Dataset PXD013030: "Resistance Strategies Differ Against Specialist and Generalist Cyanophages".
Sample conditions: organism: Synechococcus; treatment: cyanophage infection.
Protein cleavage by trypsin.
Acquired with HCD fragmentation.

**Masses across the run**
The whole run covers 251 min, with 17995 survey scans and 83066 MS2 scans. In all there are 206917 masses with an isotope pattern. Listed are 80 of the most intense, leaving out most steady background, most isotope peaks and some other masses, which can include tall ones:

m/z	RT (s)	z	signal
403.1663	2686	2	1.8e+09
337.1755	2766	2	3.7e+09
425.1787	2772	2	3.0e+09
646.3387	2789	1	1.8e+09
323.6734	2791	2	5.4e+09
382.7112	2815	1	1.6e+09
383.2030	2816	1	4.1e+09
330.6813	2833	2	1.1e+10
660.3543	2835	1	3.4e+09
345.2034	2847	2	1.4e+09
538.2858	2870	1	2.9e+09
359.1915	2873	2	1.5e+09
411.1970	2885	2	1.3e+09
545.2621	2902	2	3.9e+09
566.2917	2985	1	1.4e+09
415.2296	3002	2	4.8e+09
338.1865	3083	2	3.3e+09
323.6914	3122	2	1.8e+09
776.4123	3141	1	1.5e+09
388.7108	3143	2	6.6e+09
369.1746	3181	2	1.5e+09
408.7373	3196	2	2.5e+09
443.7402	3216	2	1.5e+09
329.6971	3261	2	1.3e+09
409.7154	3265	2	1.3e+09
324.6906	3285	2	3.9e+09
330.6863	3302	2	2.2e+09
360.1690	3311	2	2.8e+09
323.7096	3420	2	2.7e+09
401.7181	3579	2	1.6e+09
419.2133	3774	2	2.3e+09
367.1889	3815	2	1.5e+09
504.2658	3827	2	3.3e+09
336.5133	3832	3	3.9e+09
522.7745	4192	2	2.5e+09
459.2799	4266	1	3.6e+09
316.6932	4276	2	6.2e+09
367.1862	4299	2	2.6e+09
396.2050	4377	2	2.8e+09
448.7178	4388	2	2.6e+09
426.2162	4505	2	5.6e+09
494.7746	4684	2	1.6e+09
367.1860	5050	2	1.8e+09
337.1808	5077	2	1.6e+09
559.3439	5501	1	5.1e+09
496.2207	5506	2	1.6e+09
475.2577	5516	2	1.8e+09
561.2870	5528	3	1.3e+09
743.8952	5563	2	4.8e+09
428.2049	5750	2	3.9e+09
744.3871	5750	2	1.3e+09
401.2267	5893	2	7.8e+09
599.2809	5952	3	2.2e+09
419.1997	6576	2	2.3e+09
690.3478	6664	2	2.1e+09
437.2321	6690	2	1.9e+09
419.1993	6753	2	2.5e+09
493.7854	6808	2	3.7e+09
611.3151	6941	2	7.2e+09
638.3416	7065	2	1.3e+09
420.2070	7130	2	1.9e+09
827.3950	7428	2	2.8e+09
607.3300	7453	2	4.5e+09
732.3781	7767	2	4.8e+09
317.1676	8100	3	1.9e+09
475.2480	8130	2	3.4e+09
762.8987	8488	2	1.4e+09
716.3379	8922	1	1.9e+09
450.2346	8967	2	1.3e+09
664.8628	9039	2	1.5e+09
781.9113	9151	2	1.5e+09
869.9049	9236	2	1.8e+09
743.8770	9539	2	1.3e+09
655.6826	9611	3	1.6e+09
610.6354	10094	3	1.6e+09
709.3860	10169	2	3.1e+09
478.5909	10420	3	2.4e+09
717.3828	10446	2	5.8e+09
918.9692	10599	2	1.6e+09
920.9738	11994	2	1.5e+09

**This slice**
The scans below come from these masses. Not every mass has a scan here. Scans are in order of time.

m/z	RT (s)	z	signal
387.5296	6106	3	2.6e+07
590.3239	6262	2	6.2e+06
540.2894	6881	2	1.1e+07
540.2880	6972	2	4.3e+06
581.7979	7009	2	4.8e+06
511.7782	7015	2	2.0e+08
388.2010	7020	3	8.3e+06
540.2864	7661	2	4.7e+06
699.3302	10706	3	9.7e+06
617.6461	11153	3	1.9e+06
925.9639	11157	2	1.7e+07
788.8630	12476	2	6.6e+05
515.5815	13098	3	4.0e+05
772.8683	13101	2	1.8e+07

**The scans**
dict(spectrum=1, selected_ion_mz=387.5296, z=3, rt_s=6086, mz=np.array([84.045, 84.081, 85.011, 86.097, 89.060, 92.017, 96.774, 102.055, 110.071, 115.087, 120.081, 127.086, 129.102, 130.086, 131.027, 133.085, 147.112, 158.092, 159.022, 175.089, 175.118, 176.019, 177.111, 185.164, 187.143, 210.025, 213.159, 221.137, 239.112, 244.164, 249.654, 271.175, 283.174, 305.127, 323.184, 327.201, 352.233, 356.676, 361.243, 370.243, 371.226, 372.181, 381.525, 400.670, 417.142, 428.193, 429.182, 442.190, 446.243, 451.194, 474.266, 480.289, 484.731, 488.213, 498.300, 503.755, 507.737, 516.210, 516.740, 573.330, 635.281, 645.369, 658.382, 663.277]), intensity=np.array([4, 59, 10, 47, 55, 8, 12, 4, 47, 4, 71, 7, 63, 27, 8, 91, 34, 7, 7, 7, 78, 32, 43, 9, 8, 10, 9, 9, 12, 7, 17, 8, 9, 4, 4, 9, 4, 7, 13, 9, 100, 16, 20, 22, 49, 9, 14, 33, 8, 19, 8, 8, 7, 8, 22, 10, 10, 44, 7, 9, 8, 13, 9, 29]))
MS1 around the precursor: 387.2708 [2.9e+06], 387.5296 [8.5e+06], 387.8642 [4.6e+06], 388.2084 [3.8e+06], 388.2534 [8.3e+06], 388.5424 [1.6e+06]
Fragment matches: 147.112 [y1], 361.243 [y3], 498.300 [y4], 249.654 [y4++], 645.369 [y5], 323.184 [y5++], 417.142 [b4], 516.210 [b5], 663.277 [b6], 400.670 [b7++], 451.194 [b8++], 507.737 [b9++], 129.102 [y1-H2O], 130.086 [y1-NH3], 480.289 [y4-H2O], 442.190 [b8-H2O++], 488.213 [a5], 635.281 [a6], 381.525 [precursor-H2O+++], 84.081 [imm(K-NH3)], 86.097 [imm(L/I)], 110.071 [imm(H)], 120.081 [imm(F)]
First choice: M(ox)GTE(-h2o)VFHTLK 0.60; or M(ox)GT(-h2o)EVFHTLK 0.30

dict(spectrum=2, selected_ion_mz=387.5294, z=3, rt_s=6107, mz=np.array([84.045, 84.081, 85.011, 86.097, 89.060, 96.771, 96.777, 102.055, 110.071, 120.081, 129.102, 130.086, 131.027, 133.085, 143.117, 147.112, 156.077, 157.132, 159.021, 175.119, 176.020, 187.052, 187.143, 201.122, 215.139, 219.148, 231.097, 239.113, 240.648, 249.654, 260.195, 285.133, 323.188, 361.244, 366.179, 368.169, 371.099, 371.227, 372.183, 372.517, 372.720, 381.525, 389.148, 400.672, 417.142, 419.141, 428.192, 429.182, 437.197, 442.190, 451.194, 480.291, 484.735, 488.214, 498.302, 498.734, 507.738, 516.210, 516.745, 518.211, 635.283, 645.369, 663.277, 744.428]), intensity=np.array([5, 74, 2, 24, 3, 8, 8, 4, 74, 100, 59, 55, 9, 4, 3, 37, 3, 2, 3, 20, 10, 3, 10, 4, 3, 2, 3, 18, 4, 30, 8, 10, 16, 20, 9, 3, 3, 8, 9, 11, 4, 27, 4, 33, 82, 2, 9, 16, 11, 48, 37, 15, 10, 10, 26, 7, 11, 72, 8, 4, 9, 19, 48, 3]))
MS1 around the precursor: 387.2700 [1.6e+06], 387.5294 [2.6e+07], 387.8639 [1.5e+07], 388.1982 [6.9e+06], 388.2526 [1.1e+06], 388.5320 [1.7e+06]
Fragment matches: 147.112 [y1], 260.195 [y2], 361.244 [y3], 498.302 [y4], 249.654 [y4++], 645.369 [y5], 323.188 [y5++], 372.720 [y6++], 417.142 [b4], 516.210 [b5], 663.277 [b6], 400.672 [b7++], 451.194 [b8++], 507.738 [b9++], 129.102 [y1-H2O], 130.086 [y1-NH3], 480.291 [y4-H2O], 240.648 [y4-H2O++], 187.052 [b2-H2O], 442.190 [b8-H2O++], 498.734 [b9-H2O++], 389.148 [a4], 488.214 [a5], 635.283 [a6], 381.525 [precursor-H2O+++], 187.143 [TL-CO internal], 215.139 [TL internal], 239.113 [HT internal], 285.133 [FH internal], 84.081 [imm(K-NH3)], 86.097 [imm(L/I)], 110.071 [imm(H)], 120.081 [imm(F)]
First choice: M(ox)GTE(-h2o)VFHTLK 0.60; or M(ox)GT(-h2o)EVFHTLK 0.30

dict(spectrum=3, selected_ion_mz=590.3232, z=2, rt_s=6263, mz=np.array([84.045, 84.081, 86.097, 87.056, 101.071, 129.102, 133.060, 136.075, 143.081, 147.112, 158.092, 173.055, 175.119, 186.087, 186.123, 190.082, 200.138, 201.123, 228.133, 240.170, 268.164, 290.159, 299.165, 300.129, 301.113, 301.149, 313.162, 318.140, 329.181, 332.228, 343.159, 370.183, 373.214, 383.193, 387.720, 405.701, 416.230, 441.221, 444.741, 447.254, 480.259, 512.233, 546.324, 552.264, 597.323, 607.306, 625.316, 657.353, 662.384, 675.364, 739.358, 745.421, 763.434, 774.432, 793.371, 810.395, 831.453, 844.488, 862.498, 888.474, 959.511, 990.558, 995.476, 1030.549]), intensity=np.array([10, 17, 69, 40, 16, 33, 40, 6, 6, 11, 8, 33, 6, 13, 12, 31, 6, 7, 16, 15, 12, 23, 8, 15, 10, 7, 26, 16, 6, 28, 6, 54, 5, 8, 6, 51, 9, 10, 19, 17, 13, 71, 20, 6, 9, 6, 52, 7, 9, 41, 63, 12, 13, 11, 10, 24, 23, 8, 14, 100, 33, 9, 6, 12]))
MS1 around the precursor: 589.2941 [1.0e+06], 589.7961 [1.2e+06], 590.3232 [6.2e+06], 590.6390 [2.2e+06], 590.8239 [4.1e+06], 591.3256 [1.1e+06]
Fragment matches: 133.060 [y1], 190.082 [y2], 318.140 [y3], 662.384 [b6], 763.434 [b7], 862.498 [b8], 990.558 [b9], 173.055 [y2-NH3], 300.129 [y3-H2O], 301.113 [y3-NH3], 745.421 [b7-H2O], 373.214 [b7-H2O++], 844.488 [b8-H2O], 1030.549 [b10-NH3], 329.181 [TVQ internal], 84.045 [imm(Q-NH3)], 84.081 [imm(K-NH3)], 86.097 [imm(L/I)], 87.056 [imm(N)], 101.071 [imm(Q)], 136.075 [imm(Y)]
First choice: KLSYVATVQGN 0.99

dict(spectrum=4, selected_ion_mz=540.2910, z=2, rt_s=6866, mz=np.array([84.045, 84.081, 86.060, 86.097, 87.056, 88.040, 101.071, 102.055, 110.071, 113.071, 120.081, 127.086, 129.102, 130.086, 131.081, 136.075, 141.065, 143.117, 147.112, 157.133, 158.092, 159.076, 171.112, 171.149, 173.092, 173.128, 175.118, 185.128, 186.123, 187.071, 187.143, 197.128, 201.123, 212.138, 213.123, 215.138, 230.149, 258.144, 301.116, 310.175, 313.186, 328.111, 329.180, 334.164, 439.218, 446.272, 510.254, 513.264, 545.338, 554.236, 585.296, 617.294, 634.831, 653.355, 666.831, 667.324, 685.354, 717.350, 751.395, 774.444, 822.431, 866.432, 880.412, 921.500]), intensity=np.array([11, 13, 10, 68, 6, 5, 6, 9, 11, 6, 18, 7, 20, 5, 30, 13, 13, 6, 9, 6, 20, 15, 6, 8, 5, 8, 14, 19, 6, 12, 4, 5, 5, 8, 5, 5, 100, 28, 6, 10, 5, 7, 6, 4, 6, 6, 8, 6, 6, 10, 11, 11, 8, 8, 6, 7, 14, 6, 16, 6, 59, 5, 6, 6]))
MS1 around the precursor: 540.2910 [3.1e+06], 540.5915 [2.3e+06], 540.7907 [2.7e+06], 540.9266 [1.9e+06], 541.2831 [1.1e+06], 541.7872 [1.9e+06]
Fragment matches: 147.112 [y1], 310.175 [y2], 439.218 [y3], 510.254 [y4], 751.395 [y7], 822.431 [y8], 921.500 [y9], 159.076 [b1], 258.144 [b2], 329.180 [b3], 129.102 [y1-H2O], 130.086 [y1-NH3], 131.081 [a1], 230.149 [a2], 143.117 [VA-CO internal], 157.133 [AI-CO internal], 171.112 [VA internal], 185.128 [AI internal], 313.186 [AGAI internal], 84.045 [imm(E-H2O)], 84.081 [imm(K-NH3)], 86.097 [imm(L/I)], 102.055 [imm(E)], 136.075 [imm(Y)]
First choice: (cam)-TVAGAIAEYK 0.80

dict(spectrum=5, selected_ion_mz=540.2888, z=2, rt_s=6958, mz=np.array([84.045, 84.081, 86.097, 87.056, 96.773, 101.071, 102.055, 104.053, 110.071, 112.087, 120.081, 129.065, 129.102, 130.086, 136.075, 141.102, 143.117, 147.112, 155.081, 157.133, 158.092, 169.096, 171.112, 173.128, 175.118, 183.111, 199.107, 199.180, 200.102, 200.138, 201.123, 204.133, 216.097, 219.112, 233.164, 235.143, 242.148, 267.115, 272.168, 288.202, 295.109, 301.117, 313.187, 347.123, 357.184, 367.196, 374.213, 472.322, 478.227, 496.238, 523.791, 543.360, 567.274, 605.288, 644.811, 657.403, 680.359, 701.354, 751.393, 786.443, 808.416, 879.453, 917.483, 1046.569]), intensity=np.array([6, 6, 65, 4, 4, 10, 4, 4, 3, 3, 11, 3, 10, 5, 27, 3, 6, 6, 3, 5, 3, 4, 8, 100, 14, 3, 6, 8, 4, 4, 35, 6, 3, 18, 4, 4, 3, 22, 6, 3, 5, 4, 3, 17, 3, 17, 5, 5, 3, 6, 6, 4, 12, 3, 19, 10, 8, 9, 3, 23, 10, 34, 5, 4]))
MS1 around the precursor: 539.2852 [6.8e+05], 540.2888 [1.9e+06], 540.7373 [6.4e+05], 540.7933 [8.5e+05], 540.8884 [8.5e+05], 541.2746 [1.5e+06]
Fragment matches: none
First choice: none found

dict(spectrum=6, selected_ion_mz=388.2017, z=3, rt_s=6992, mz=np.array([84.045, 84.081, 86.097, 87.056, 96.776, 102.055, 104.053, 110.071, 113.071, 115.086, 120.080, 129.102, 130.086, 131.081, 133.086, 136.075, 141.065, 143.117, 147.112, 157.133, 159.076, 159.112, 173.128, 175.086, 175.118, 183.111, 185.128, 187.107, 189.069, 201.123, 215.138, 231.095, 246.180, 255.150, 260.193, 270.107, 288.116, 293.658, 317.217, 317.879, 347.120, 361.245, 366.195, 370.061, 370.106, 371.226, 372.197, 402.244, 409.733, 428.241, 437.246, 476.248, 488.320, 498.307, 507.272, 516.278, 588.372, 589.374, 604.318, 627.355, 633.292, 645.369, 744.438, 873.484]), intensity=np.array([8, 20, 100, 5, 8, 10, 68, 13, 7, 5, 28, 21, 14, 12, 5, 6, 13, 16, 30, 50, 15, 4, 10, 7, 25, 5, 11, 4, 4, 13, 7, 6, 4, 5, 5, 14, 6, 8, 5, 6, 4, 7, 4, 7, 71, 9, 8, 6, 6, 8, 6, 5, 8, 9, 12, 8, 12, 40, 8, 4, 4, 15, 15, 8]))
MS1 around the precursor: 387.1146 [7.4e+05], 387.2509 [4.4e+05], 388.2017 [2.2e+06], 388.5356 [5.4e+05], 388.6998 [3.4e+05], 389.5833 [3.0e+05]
Fragment matches: 147.112 [y1], 260.193 [y2], 361.245 [y3], 498.307 [y4], 645.369 [y5], 744.438 [y6], 873.484 [y7], 437.246 [y7++], 516.278 [y9++], 189.069 [b2], 129.102 [y1-H2O], 130.086 [y1-NH3], 627.355 [y5-H2O], 428.241 [y7-H2O++], 507.272 [y9-H2O++], 131.081 [GT-CO internal], 141.065 [GT-H2O internal], 159.076 [GT internal], 215.138 [TL internal], 231.095 [TE internal], 270.107 [GTE-H2O internal], 288.116 [GTE internal], 84.045 [imm(E-H2O)], 84.081 [imm(K-NH3)], 86.097 [imm(L/I)], 102.055 [imm(E)], 104.053 [imm(M)], 110.071 [imm(H)], 120.080 [imm(F)]
First choice: MGTEVFHTLK 0.99

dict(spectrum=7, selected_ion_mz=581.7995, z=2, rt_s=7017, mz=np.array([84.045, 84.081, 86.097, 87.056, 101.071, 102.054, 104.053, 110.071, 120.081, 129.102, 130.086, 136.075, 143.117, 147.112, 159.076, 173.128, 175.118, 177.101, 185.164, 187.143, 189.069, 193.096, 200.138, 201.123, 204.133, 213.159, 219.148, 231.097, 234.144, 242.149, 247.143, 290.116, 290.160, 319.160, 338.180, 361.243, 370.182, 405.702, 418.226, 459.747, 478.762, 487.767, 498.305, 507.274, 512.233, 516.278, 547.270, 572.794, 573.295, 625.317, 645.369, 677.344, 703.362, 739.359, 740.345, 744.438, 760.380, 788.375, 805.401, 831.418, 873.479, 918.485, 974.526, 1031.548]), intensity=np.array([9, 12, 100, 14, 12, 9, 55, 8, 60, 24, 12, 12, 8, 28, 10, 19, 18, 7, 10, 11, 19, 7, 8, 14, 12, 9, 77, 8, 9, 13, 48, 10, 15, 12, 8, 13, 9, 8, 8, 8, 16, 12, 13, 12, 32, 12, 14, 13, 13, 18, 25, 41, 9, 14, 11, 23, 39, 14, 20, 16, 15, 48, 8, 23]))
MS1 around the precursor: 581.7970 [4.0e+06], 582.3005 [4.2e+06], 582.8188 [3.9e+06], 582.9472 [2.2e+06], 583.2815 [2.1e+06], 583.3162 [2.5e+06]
Same neutral mass as scan 6, at another charge and at about the same time. The peaks in common include that scan's b2, y1, y3, y4, y5, y6, y7 and y9++.
Fragment matches: 147.112 [y1], 361.243 [y3], 498.305 [y4], 645.369 [y5], 744.438 [y6], 873.479 [y7], 974.526 [y8], 487.767 [y8++], 1031.548 [y9], 516.278 [y9++], 189.069 [b2], 290.116 [b3], 129.102 [y1-H2O], 130.086 [y1-NH3], 478.762 [y8-H2O++], 507.274 [y9-H2O++], 572.794 [precursor-H2O++], 159.076 [GT internal], 219.148 [VF-CO internal], 231.097 [TE internal], 247.143 [VF internal], 84.045 [imm(E-H2O)], 84.081 [imm(K-NH3)], 86.097 [imm(L/I)], 102.054 [imm(E)], 104.053 [imm(M)], 110.071 [imm(H)], 120.081 [imm(F)], 573.295 [precursor-H2O++ M+1]
First choice: MGTEVFHTLK 0.99

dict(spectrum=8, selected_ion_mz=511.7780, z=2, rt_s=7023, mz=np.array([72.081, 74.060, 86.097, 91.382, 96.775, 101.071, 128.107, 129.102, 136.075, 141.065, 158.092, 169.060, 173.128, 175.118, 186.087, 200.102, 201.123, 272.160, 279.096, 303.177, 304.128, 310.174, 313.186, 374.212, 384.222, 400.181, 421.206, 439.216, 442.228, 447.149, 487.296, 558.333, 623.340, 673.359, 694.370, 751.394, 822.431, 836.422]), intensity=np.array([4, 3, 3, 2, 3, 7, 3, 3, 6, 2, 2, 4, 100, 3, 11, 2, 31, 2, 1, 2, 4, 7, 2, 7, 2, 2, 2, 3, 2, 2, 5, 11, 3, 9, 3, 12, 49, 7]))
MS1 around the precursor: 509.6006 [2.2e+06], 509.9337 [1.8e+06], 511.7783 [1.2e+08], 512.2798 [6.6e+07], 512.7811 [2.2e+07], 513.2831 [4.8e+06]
Fragment matches: 310.174 [y2], 439.216 [y3], 623.340 [y5], 694.370 [y6], 751.394 [y7], 822.431 [y8], 201.123 [b2], 272.160 [b3], 129.102 [y1-H2O], 421.206 [y3-H2O], 74.060 [a1], 173.128 [a2], 200.102 [AGA internal], 313.186 [AGAI internal], 72.081 [imm(V)], 86.097 [imm(L/I)], 136.075 [imm(Y)]
First choice: TVAGAIAEYK 0.90

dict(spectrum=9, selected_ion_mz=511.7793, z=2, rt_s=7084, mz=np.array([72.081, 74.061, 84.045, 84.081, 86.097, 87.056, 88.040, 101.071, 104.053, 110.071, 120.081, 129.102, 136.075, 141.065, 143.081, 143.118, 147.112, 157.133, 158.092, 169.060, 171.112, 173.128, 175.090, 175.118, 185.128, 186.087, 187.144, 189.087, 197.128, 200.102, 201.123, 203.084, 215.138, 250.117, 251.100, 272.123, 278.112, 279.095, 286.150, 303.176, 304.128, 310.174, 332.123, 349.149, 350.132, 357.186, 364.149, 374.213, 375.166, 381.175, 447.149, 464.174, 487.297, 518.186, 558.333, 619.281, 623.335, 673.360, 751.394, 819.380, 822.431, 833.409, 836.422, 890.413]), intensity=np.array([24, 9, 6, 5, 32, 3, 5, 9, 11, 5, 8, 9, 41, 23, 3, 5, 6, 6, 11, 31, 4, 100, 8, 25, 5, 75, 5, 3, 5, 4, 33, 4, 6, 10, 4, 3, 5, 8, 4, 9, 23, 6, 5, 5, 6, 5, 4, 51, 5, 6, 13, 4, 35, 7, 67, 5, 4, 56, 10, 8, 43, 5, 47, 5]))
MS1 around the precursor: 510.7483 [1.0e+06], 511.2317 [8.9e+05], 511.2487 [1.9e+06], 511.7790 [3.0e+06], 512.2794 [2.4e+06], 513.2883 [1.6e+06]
The same precursor as scan 8. The peaks in common include scan 8's b2, y2, y5, y7 and y8.
Fragment matches: 147.112 [y1], 310.174 [y2], 623.335 [y5], 751.394 [y7], 822.431 [y8], 201.123 [b2], 129.102 [y1-H2O], 74.061 [a1], 173.128 [a2], 200.102 [AGA internal], 364.149 [AEY internal], 72.081 [imm(V)], 84.045 [imm(E-H2O)], 84.081 [imm(K-NH3)], 86.097 [imm(L/I)], 136.075 [imm(Y)]
First choice: TVAGAIAEYK 0.55

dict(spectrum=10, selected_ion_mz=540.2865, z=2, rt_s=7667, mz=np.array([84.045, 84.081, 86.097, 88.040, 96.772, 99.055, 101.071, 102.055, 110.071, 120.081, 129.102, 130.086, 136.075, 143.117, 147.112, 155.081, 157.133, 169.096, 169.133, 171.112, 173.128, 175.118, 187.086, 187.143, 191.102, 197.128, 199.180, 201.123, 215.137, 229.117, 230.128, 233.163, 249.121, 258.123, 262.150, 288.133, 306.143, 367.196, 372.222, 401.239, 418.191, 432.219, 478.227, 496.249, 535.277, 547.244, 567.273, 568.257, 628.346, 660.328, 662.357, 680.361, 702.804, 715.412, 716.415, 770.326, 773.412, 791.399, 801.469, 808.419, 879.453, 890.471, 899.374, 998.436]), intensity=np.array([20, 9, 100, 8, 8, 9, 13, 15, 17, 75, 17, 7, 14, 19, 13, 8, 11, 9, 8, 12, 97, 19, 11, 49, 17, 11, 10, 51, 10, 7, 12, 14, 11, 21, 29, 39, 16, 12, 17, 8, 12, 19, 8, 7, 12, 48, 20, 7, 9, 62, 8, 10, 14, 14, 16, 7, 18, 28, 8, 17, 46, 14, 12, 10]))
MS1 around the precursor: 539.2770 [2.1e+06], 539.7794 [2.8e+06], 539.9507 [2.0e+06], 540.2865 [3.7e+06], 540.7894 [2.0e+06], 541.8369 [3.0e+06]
Fragment matches: 147.112 [y1], 496.249 [y3], 567.273 [y4], 680.361 [y5], 808.419 [y7], 879.453 [y8], 201.123 [b2], 129.102 [y1-H2O], 130.086 [y1-NH3], 478.227 [y3-H2O], 662.357 [y5-H2O], 367.196 [y6-H2O++], 791.399 [y7-NH3], 173.128 [a2], 84.081 [imm(K-NH3)], 86.097 [imm(L/I)], 136.075 [imm(Y)]
First choice: TVAGAIAE(cam)YK 0.30

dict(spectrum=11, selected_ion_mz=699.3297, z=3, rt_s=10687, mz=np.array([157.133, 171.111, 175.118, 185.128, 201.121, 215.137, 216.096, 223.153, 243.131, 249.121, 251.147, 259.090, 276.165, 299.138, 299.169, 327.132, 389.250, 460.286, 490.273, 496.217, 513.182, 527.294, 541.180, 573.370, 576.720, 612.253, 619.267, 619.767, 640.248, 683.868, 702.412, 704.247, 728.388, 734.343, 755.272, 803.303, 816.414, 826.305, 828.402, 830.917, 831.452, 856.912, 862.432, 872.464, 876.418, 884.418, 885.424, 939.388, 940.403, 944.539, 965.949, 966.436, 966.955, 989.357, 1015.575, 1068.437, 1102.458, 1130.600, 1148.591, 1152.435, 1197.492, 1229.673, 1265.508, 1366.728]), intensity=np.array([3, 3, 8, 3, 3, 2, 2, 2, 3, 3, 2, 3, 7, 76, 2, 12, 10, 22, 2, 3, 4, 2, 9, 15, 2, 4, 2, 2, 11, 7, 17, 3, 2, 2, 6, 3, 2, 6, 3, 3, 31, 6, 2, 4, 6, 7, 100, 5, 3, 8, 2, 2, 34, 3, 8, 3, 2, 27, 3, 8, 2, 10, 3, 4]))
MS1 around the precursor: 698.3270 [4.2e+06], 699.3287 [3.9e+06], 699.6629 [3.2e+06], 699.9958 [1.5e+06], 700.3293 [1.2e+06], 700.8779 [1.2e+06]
Fragment matches: 175.118 [y1], 276.165 [y2], 389.250 [y3], 460.286 [y4], 573.370 [y5], 702.412 [y6], 831.452 [y7], 944.539 [y8], 1015.575 [y9], 1130.600 [y10], 1229.673 [y11], 1366.728 [y12], 683.868 [y12++], 828.402 [y14++], 856.912 [y15++], 885.424 [y16++], 966.955 [y17++], 327.132 [b2], 1152.435 [b10], 576.720 [b10++], 1265.508 [b11], 876.418 [y16-H2O++], 299.138 [a2], 157.133 [AI-CO internal], 185.128 [AI internal], 215.137 [IT internal], 243.131 [IE internal], 259.090 [EE internal]
First choice: YYGGC(cam)EHVDAIEELAITR 0.99

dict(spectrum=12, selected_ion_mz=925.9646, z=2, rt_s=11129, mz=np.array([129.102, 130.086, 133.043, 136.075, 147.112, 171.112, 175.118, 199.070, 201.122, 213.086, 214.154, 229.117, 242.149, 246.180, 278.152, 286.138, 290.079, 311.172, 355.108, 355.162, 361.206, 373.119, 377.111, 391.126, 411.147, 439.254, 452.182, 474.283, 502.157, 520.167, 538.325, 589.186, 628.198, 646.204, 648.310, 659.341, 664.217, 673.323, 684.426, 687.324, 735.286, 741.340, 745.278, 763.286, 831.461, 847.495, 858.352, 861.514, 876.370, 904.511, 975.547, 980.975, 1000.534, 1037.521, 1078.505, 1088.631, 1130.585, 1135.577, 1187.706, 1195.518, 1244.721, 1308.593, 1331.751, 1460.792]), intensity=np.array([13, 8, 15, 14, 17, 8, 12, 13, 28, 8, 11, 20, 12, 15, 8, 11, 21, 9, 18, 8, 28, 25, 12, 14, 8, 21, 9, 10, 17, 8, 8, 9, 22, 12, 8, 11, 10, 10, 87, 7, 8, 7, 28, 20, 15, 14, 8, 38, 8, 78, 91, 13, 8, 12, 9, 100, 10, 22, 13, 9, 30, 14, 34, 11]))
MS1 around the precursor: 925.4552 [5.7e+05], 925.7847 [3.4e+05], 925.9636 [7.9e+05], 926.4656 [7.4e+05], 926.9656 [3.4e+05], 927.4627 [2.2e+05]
Fragment matches: 147.112 [y1], 246.180 [y2], 361.206 [y3], 684.426 [y6], 847.495 [y7], 904.511 [y8], 975.547 [y9], 1088.631 [y10], 1187.706 [y11], 1244.721 [y12], 1331.751 [y13], 1460.792 [y14], 391.126 [b3], 520.167 [b4], 664.217 [b6], 763.286 [b7], 876.370 [b8], 129.102 [y1-H2O], 130.086 [y1-NH3], 213.086 [b2-H2O], 373.119 [b3-H2O], 502.157 [b4-H2O], 589.186 [b5-H2O], 646.204 [b6-H2O], 745.278 [b7-H2O], 201.122 [ID-CO internal], 229.117 [ID internal], 242.149 [IAG internal], 290.079 [C(cam)E internal], 377.111 [C(cam)ES internal], 439.254 [PLID internal], 538.325 [PLIDV internal], 133.043 [imm(C(cam))], 136.075 [imm(Y)]
First choice: ETC(cam)ESGVIAGYPLIDVK 0.50; or ETC(cam)ESGVLAGYPLIDVK 0.50

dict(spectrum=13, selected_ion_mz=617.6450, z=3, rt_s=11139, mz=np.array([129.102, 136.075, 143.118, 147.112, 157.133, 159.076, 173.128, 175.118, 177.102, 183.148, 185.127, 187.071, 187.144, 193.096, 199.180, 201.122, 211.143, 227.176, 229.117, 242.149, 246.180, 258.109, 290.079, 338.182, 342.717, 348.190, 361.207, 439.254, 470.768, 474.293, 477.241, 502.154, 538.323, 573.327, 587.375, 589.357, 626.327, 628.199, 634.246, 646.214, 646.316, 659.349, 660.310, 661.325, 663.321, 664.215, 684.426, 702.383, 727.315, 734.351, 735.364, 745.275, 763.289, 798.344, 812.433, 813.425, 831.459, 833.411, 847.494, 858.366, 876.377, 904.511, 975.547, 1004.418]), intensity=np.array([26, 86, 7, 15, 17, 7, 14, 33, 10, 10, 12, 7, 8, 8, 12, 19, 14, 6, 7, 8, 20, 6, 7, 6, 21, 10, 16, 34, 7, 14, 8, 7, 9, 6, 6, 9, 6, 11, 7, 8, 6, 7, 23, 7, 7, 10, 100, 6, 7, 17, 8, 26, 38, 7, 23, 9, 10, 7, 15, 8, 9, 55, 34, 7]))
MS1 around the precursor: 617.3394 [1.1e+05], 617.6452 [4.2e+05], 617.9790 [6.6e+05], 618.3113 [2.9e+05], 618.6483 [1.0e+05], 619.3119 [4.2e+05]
Fragment matches: 147.112 [y1], 246.180 [y2], 361.207 [y3], 474.293 [y4], 587.375 [y5], 684.426 [y6], 342.717 [y6++], 847.494 [y7], 904.511 [y8], 975.547 [y9], 664.215 [b6], 763.289 [b7], 876.377 [b8], 129.102 [y1-H2O], 502.154 [b4-H2O], 646.214 [b6-H2O], 745.275 [b7-H2O], 858.366 [b8-H2O], 157.133 [IA-CO internal], 183.148 [PL-CO internal], 185.127 [IA internal], 199.180 [LI-CO internal], 201.122 [ID-CO internal], 211.143 [PL internal], 227.176 [LI internal], 229.117 [ID internal], 242.149 [IAG internal], 290.079 [C(cam)E internal], 439.254 [PLID internal], 538.323 [PLIDV internal], 136.075 [imm(Y)]
First choice: ETC(cam)ESGVIAGYPLIDVK 0.50; or ETC(cam)ESGVLAGYPLIDVK 0.50

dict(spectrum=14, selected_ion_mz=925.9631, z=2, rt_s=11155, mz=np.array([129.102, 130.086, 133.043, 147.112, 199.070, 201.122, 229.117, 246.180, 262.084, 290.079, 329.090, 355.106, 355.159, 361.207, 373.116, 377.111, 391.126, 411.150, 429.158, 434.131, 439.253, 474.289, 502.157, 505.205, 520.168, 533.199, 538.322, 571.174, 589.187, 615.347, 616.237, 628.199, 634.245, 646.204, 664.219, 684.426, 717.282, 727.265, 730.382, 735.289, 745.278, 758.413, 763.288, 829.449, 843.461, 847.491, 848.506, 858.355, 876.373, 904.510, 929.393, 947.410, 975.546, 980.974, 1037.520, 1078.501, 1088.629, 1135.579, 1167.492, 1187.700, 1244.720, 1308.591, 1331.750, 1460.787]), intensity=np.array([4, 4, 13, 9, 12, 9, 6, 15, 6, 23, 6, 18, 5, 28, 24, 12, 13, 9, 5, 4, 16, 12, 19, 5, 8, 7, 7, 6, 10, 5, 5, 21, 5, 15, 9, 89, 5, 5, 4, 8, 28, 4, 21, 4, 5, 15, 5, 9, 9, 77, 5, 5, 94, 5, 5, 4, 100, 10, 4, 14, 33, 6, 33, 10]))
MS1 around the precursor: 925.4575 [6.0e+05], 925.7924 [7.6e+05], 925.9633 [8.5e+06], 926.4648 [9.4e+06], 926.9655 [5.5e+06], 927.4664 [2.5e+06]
Fragment matches: 147.112 [y1], 246.180 [y2], 361.207 [y3], 474.289 [y4], 684.426 [y6], 847.491 [y7], 904.510 [y8], 975.546 [y9], 1088.629 [y10], 1187.700 [y11], 1244.720 [y12], 1331.750 [y13], 1460.787 [y14], 391.126 [b3], 520.168 [b4], 664.219 [b6], 763.288 [b7], 876.373 [b8], 947.410 [b9], 1167.492 [b11], 129.102 [y1-H2O], 130.086 [y1-NH3], 373.116 [b3-H2O], 502.157 [b4-H2O], 589.187 [b5-H2O], 745.278 [b7-H2O], 858.355 [b8-H2O], 929.393 [b9-H2O], 735.289 [a7], 201.122 [ID-CO internal], 229.117 [ID internal], 262.084 [TC(cam) internal], 290.079 [C(cam)E internal], 377.111 [C(cam)ES internal], 434.131 [C(cam)ESG internal], 439.253 [PLID internal], 538.322 [PLIDV internal], 133.043 [imm(C(cam))]
First choice: ETC(cam)ESGVIAGYPLIDVK 0.50; or ETC(cam)ESGVLAGYPLIDVK 0.50

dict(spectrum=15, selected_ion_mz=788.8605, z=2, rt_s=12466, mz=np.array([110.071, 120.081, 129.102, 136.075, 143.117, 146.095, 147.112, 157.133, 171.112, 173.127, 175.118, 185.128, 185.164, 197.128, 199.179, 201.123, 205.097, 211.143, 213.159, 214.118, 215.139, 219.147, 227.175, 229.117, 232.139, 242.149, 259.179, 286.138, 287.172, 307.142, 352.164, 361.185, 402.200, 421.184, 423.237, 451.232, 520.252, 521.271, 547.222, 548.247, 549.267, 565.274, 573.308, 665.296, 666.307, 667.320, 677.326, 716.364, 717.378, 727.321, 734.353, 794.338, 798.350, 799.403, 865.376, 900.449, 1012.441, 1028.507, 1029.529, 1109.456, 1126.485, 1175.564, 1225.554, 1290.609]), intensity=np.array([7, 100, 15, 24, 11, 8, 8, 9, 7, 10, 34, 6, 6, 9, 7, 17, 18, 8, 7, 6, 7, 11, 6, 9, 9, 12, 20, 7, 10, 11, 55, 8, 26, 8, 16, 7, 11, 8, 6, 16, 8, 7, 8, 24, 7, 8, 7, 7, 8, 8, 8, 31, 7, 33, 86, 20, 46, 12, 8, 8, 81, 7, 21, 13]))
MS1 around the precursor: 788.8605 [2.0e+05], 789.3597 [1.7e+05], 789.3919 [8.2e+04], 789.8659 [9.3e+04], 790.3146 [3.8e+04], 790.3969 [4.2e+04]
Fragment matches: 175.118 [y1], 232.139 [y2], 665.296 [y5], 794.338 [y6], 865.376 [y7], 1012.441 [y8], 1126.485 [y9], 1225.554 [y10], 205.097 [b2], 352.164 [b3], 451.232 [b4], 565.274 [b5], 547.222 [y4-NH3], 1109.456 [y9-NH3], 548.247 [b5-NH3], 423.237 [a4], 214.118 [VN internal], 361.185 [FVN internal], 120.081 [imm(F)]
First choice: FGFVNFAETW(diox)NGR 0.85

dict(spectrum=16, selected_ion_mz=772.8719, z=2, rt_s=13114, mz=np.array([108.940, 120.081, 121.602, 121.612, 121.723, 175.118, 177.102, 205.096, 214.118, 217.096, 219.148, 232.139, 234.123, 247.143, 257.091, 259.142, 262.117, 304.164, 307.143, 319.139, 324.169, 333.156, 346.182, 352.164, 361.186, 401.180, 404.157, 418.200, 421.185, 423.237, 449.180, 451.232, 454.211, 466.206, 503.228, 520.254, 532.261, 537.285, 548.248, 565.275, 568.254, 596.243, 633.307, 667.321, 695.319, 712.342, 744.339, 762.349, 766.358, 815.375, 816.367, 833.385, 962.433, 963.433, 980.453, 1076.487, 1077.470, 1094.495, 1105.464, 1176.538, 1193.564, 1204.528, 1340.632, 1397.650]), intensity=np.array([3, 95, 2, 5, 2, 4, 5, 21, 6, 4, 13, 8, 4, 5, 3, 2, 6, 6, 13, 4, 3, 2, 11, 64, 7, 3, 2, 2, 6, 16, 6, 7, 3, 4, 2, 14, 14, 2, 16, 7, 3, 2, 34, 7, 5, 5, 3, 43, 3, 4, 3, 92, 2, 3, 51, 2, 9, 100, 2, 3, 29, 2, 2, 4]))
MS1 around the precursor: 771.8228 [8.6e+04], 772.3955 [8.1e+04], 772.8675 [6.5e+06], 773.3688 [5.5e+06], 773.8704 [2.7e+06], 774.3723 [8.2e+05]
Against scan 15, this peptide measures about 31.98 Da lighter. Recurring here: scan 15's b2, b3, b4, b5, y1 and y2. Moved by the same mass: that scan's y5 to 633.307, y6 to 762.349, y7 to 833.385, y8 to 980.453, y9 to 1094.495.
Fragment matches: 175.118 [y1], 232.139 [y2], 346.182 [y3], 532.261 [y4], 633.307 [y5], 762.349 [y6], 833.385 [y7], 980.453 [y8], 1094.495 [y9], 1193.564 [y10], 1340.632 [y11], 1397.650 [y12], 205.096 [b2], 352.164 [b3], 451.232 [b4], 565.275 [b5], 712.342 [b6], 744.339 [y6-H2O], 815.375 [y7-H2O], 816.367 [y7-NH3], 963.433 [y8-NH3], 1076.487 [y9-H2O], 1077.470 [y9-NH3], 1176.538 [y10-NH3], 548.248 [b5-NH3], 695.319 [b6-NH3], 766.358 [b7-NH3], 177.102 [a2], 324.169 [a3], 423.237 [a4], 214.118 [VN internal], 219.148 [FV-CO internal], 234.123 [NF-CO internal], 247.143 [FV internal], 262.117 [NF internal], 304.164 [GFV internal], 333.156 [NFA internal], 361.186 [FVN internal], 120.081 [imm(F)]
First choice: FGFVNFAETWNGR 0.90

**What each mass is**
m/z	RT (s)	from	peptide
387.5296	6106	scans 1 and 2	M(ox)GTE(-h2o)VFHTLK (site uncertain)
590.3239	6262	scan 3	KLSYVATVQGN
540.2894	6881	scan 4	(cam)-TVAGAIAEYK (uncertain)
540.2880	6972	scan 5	unlabelled
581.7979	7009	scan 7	MGTEVFHTLK
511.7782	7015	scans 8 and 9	TVAGAIAEYK
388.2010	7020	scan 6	MGTEVFHTLK
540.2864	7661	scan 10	TVAGAIAE(cam)YK (only a guess)
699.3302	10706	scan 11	YYGGC(cam)EHVDAIEELAITR
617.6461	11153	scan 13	ETC(cam)ESGVIAGYPLIDVK (I or L uncertain)
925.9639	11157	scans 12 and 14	ETC(cam)ESGVIAGYPLIDVK (I or L uncertain)
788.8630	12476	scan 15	FGFVNFAETW(diox)NGR
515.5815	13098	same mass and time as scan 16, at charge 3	FGFVNFAETWNGR
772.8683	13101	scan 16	FGFVNFAETWNGR